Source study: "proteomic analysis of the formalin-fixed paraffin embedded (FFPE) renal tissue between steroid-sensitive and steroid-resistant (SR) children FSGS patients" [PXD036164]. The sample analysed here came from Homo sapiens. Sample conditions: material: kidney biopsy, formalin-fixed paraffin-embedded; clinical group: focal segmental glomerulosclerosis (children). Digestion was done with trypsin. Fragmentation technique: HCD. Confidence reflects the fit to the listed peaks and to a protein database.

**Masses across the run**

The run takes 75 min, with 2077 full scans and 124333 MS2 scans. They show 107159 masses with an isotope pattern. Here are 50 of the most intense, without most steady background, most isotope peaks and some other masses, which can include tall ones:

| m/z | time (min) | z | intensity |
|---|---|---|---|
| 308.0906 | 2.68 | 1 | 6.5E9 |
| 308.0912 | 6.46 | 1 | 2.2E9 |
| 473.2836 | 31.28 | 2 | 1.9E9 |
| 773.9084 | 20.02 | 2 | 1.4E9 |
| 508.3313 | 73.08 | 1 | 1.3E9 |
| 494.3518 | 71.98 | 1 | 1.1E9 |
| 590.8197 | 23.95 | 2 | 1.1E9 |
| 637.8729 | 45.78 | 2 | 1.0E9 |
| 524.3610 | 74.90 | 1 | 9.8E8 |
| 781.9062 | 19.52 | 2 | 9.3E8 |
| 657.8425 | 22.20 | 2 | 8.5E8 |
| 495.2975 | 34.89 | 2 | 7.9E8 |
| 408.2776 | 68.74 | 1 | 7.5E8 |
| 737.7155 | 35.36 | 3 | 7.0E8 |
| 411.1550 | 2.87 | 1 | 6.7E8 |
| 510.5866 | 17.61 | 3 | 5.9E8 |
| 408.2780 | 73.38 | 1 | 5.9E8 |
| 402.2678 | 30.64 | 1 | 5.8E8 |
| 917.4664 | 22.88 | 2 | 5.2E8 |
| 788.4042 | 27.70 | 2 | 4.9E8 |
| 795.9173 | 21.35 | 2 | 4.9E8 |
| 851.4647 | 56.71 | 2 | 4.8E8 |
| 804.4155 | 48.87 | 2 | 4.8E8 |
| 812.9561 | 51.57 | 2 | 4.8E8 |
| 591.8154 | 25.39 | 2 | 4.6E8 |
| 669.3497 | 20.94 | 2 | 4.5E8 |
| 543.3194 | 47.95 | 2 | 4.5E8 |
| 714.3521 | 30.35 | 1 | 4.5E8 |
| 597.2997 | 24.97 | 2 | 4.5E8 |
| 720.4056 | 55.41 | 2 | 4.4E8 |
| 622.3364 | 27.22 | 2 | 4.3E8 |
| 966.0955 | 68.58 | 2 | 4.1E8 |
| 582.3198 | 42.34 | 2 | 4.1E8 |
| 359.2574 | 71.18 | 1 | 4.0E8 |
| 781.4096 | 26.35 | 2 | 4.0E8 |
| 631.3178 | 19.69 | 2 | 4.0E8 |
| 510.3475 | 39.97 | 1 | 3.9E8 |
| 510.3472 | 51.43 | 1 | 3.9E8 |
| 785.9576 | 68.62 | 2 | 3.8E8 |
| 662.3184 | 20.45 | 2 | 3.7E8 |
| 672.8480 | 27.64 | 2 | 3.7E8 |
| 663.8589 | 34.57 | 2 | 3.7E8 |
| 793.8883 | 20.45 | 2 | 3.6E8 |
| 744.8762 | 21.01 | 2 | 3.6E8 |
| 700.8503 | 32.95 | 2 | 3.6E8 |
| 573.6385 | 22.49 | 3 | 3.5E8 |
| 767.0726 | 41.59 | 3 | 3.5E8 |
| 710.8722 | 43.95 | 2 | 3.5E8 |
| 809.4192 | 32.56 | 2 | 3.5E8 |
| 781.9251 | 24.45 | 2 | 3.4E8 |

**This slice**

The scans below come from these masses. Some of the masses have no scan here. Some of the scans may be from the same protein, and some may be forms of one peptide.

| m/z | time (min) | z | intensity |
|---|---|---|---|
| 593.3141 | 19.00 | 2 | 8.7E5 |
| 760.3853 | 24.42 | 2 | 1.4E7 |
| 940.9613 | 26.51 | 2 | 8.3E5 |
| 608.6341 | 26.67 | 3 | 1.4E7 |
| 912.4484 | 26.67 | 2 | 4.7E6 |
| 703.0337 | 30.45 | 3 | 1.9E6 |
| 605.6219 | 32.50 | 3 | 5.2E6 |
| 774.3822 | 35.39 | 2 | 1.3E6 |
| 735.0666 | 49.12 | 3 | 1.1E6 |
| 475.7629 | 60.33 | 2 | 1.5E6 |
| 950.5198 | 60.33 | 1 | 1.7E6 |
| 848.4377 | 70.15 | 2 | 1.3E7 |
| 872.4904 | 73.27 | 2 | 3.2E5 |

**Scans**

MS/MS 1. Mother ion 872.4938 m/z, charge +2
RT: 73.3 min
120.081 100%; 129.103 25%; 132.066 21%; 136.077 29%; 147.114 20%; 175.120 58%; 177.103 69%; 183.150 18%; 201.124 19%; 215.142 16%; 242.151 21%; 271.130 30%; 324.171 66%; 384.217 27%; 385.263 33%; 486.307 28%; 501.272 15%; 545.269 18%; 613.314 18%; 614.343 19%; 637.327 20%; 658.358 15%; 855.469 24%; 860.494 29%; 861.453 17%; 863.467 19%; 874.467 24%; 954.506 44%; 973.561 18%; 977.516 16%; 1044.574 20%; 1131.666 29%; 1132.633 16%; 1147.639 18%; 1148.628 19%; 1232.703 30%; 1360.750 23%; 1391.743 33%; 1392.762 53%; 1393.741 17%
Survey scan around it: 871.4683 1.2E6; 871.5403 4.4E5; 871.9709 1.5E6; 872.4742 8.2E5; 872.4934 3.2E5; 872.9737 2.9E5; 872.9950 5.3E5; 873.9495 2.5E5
ID: [Formyl]-ELIQTSALNFLTPLR
How sure: 85%
Other possibilities: none of these (15%)
From: Endophilin-B1 (SH3GLB1, Q9Y371)
Fragment assignments: imm(F) = 120.08; y1 = 175.12; b2 = 271.13; b3 = 384.22; y3 = 385.26; y4 = 486.31; b5 = 613.31; y7 = 860.49; parent-H2O²⁺ = 863.47; y10 = 1131.67; y11 = 1232.70; y12 = 1360.75

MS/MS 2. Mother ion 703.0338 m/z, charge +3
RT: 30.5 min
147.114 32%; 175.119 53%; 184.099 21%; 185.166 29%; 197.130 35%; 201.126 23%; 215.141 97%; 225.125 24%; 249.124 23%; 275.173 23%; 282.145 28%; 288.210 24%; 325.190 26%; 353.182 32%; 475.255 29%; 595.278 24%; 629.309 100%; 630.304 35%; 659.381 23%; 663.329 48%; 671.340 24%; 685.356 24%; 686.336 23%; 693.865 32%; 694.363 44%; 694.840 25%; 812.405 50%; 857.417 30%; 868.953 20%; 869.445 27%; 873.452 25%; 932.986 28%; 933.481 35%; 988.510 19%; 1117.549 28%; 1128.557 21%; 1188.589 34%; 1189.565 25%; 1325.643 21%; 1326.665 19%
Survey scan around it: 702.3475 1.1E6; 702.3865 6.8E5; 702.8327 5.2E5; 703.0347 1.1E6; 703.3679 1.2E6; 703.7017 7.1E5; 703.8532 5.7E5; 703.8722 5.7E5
ID: EIGAIAQVHAEN[Deamidated]GDLIAEGAK
How sure: 95%
Other possibilities: none found
From: Dihydropyrimidinase (DPYS, Q14117)
Fragment assignments: y1 = 147.11; y2-NH3 = 201.13; a2 = 215.14; b2-H2O = 225.13; y3 = 275.17; b3-H2O = 282.15; b4-H2O = 353.18; y5 = 475.26; y13²⁺ = 663.33; b14-H2O²⁺ = 694.84; y16²⁺ = 812.41; y17²⁺ = 868.95; y19²⁺ = 932.99; y19²⁺ M+1 = 933.48; y10 = 988.51; y11 = 1117.55; y12 = 1188.59; y13 = 1325.64

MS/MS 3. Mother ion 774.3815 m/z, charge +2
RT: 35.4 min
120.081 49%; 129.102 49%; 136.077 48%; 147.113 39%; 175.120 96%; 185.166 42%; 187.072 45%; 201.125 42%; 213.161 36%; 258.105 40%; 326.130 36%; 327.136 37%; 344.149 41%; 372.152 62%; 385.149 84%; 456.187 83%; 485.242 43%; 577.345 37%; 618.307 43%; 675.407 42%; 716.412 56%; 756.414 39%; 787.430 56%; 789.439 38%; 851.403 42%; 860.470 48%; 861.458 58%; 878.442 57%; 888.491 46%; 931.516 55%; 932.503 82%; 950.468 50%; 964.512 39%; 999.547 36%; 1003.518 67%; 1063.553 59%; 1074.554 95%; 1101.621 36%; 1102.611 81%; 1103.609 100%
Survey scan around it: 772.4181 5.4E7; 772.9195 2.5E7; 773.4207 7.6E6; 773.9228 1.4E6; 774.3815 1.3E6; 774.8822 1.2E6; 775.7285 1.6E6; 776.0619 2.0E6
ID: [Formyl]-SWTAADTAAQITQR
How sure: 35%
Other possibilities: none of these (65%)
From: HLA class I histocompatibility antigen, B alpha chain (HLA-B, P01889) (or a close relative), if the peptide is right
Fragment assignments: y1 = 175.12; b3-H2O = 385.15; b4-H2O = 456.19; y6 = 716.41; y7 = 787.43; y8 = 888.49; y9 = 1003.52; y10 = 1074.55

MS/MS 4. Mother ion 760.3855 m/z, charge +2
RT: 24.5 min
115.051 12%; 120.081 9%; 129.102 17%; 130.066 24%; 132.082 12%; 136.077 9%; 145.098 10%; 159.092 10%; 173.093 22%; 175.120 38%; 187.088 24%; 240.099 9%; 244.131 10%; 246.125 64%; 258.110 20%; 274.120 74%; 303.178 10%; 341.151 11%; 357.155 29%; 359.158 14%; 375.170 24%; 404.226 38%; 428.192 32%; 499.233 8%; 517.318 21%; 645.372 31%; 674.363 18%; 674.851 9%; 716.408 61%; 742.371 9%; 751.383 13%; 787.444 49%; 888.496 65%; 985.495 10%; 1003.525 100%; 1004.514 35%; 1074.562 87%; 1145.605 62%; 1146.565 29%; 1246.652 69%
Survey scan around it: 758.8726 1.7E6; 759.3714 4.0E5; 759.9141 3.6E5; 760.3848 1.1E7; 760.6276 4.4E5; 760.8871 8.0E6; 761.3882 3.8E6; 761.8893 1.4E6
ID: SWTAADTAAQITQR
How sure: 99%
Other possibilities: none found
From: HLA class I histocompatibility antigen, B alpha chain (HLA-B, P01889) (or a close relative)
Fragment assignments: int TA-CO = 145.10; imm(W) = 159.09; int TA = 173.09; y1 = 175.12; int TAA = 244.13; a2 = 246.13; int AAD = 258.11; b2 = 274.12; y2 = 303.18; b3-H2O = 357.16; int TAAD = 359.16; b3 = 375.17; y3 = 404.23; b4-H2O = 428.19; b5-H2O = 499.23; y4 = 517.32; y5 = 645.37; y6 = 716.41; parent-H2O²⁺ = 751.38; y7 = 787.44; y8 = 888.50; y9-H2O = 985.50; y9 = 1003.53; y10 = 1074.56; y11 = 1145.61; y12 = 1246.65

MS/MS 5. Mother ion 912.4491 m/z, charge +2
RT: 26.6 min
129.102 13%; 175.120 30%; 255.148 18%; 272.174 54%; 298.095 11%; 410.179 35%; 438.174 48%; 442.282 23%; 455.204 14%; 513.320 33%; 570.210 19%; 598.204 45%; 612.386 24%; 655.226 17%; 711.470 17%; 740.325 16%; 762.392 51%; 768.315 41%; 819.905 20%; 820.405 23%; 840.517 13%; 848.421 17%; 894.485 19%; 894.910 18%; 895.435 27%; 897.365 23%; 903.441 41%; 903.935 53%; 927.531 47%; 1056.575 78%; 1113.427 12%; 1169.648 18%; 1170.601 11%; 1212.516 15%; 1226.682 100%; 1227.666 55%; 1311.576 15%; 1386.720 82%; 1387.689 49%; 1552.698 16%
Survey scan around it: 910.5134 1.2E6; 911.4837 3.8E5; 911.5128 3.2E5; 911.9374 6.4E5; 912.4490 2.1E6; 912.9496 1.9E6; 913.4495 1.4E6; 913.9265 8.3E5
ID: GQDHC[Carbamidomethyl]GIESEVVAGIPR
How sure: 99%
Other possibilities: none found
From: Cathepsin B (CTSB, P07858)
Fragment assignments: y1 = 175.12; y2-NH3 = 255.15; y2 = 272.17; a4 = 410.18; b4 = 438.17; y4 = 442.28; y5 = 513.32; a5 = 570.21; b5 = 598.20; y6 = 612.39; b6 = 655.23; y7 = 711.47; y14²⁺ = 762.39; b7 = 768.32; y15²⁺ = 819.91; y15²⁺ M+1 = 820.41; b8 = 897.37; parent-H2O²⁺ = 903.44; parent-NH3²⁺ = 903.94; y9 = 927.53; y10 = 1056.58; b10 = 1113.43; y11 = 1169.65; b11 = 1212.52; y12 = 1226.68; b12 = 1311.58; y13 = 1386.72; b15 = 1552.70

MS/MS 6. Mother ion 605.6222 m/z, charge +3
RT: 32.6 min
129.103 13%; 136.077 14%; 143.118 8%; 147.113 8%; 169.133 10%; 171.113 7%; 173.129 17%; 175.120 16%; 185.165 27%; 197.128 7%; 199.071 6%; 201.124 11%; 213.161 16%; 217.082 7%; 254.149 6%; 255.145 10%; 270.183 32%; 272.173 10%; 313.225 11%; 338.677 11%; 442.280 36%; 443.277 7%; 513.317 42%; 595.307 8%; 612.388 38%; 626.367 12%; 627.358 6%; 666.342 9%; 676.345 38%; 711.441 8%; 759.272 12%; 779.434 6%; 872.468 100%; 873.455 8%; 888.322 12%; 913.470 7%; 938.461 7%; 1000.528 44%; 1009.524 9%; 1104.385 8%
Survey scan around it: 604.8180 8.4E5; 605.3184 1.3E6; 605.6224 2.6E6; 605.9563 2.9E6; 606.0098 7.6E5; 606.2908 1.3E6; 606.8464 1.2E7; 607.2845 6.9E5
Relative to scan 5, the neutral mass is about 9.04 Da lighter. Shared peaks include scan 5's y1, y2, y4, y5 and y6. Shifted by that mass: that scan's b7 to 759.27, b8 to 888.32, b10 to 1104.39.
ID: GQDHC[Trioxidation]GIESEVVAGIPR
How sure: 80%
Other possibilities: none of these (20%)
From: Cathepsin B (CTSB, P07858), if the peptide is right
Fragment assignments: y1 = 175.12; y2-NH3 = 255.15; int VVA = 270.18; y2 = 272.17; y4 = 442.28; y5 = 513.32; y6 = 612.39; b7 = 759.27; b8 = 888.32; b10 = 1104.39

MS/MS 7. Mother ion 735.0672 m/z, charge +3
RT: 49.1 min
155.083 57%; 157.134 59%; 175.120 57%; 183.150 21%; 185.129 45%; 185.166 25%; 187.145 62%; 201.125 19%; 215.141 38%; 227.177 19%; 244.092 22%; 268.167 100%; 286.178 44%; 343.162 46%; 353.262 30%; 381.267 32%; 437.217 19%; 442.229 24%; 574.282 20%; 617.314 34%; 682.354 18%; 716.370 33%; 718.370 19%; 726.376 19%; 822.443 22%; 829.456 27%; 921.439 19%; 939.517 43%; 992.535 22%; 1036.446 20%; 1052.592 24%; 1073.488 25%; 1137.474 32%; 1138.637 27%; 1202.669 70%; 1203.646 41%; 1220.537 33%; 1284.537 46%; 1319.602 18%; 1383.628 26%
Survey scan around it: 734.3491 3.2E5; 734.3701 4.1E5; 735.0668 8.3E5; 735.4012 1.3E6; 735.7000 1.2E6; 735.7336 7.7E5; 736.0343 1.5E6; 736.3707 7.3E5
ID: AITIASAVNC[Carbamidomethyl]PLYIVHVM[Oxidation]SK
How sure: 90%
Other possibilities: none found
From: Dihydropyrimidinase (DPYS, Q14117)
Fragment assignments: a2 = 157.13; b2 = 185.13; b3-H2O = 268.17; b3 = 286.18; y5 = 617.31; y6 = 716.37; y7 = 829.46; y8 = 992.54; y10 = 1202.67

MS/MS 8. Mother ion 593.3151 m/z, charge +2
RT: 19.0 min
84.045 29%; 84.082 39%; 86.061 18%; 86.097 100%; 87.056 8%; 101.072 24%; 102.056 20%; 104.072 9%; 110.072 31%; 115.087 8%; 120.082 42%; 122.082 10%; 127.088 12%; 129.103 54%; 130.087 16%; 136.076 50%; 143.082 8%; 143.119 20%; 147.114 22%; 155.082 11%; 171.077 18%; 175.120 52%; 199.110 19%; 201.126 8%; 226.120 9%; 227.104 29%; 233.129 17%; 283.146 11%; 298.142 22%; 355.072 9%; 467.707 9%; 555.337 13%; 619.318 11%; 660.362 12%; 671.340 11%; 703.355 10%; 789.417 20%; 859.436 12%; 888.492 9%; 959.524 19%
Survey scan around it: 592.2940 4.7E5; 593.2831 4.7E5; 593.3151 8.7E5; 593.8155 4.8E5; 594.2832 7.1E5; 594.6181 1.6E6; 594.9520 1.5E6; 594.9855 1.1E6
ID: PEAVEAEATLR
How sure: 99%
Other possibilities: none found
From: Dihydropyrimidinase (DPYS, Q14117)
Fragment assignments: imm(E-H2O) = 84.05; imm(L/I) = 86.10; imm(E) = 102.06; y1 = 175.12; a2 = 199.11; b2 = 227.10; b3 = 298.14; y6 = 660.36; y7 = 789.42; y8 = 888.49; y9 = 959.52

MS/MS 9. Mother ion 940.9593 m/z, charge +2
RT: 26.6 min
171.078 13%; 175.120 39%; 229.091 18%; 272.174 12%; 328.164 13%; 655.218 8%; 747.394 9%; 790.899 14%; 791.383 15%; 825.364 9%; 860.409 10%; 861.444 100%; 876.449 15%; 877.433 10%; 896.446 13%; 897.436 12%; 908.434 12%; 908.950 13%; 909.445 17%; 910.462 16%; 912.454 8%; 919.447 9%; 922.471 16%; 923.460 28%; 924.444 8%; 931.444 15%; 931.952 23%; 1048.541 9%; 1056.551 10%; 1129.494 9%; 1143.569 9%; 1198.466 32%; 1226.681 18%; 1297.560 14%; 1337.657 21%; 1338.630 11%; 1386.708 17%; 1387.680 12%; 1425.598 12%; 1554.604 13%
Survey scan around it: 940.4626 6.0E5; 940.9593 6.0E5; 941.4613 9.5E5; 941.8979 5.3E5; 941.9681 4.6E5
ID: GQDH[Carbamidomethyl]C[Carbamidomethyl]GIESEVVAGIPR
How sure: 40%
Other possibilities: none of these (60%)
From: Cathepsin B (CTSB, P07858), if the peptide is right
Fragment assignments: y1 = 175.12; y2 = 272.17; b5 = 655.22; y14²⁺ = 790.90; y16²⁺ = 912.45; parent-H2O²⁺ = 931.95; y12 = 1226.68; y13 = 1386.71

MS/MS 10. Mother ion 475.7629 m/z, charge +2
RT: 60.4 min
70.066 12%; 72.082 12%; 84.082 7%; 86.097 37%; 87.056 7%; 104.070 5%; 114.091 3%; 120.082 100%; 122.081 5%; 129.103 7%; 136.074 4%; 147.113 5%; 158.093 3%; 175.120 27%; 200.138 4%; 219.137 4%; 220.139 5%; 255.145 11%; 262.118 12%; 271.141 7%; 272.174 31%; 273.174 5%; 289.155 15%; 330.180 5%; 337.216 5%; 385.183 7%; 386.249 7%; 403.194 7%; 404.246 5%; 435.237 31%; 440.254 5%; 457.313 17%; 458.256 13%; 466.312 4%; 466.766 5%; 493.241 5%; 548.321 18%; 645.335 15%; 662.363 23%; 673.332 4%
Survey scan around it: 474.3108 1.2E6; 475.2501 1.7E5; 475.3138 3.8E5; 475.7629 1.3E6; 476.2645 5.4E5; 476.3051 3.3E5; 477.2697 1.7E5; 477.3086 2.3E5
ID: [Formyl]-IFNLYPR
How sure: 85%
Other possibilities: none of these (15%)
From: Dihydropyrimidinase (DPYS, Q14117) (or a close relative)
Fragment assignments: imm(P) = 70.07; imm(L/I) = 86.10; imm(N) = 87.06; a1 = 114.09; imm(F) = 120.08; imm(Y) = 136.07; y1-NH3 = 158.09; y1 = 175.12; y2-NH3 = 255.15; int FN = 262.12; b2-H2O = 271.14; y2 = 272.17; b2 = 289.16; b3 = 403.19; y3 = 435.24; y4 = 548.32; y5-NH3 = 645.34; y5 = 662.36

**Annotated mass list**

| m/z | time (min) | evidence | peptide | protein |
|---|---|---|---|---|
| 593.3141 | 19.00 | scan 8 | PEAVEAEATLR | DPYS |
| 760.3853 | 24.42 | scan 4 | SWTAADTAAQITQR | HLA-B (or a close relative) |
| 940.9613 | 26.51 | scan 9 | GQDH[Carbamidomethyl]C[Carbamidomethyl]GIESEVVAGIPR (only a guess) | CTSB, if the peptide is right |
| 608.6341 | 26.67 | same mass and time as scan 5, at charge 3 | GQDHC[Carbamidomethyl]GIESEVVAGIPR | CTSB |
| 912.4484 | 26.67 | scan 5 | GQDHC[Carbamidomethyl]GIESEVVAGIPR | CTSB |
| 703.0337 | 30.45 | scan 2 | EIGAIAQVHAEN[Deamidated]GDLIAEGAK | DPYS |
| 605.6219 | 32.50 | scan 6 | GQDHC[Trioxidation]GIESEVVAGIPR (uncertain) | CTSB, if the peptide is right |
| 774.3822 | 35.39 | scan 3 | [Formyl]-SWTAADTAAQITQR (only a guess) | HLA-B (or a close relative), if the peptide is right |
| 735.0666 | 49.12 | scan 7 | AITIASAVNC[Carbamidomethyl]PLYIVHVM[Oxidation]SK | DPYS |
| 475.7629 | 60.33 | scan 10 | [Formyl]-IFNLYPR | DPYS (or a close relative) |
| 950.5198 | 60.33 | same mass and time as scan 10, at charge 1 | [Formyl]-IFNLYPR | DPYS (or a close relative) |
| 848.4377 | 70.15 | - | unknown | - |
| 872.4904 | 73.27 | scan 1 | [Formyl]-ELIQTSALNFLTPLR | SH3GLB1 |

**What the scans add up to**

- Scans 2, 7, 8 and 10: 4 peptides of Dihydropyrimidinase (DPYS, Q14117). These scans cover residues 184-204, 222-252 and 385-391 of its 519 residues. 1 of the peptides could also come from a close relative.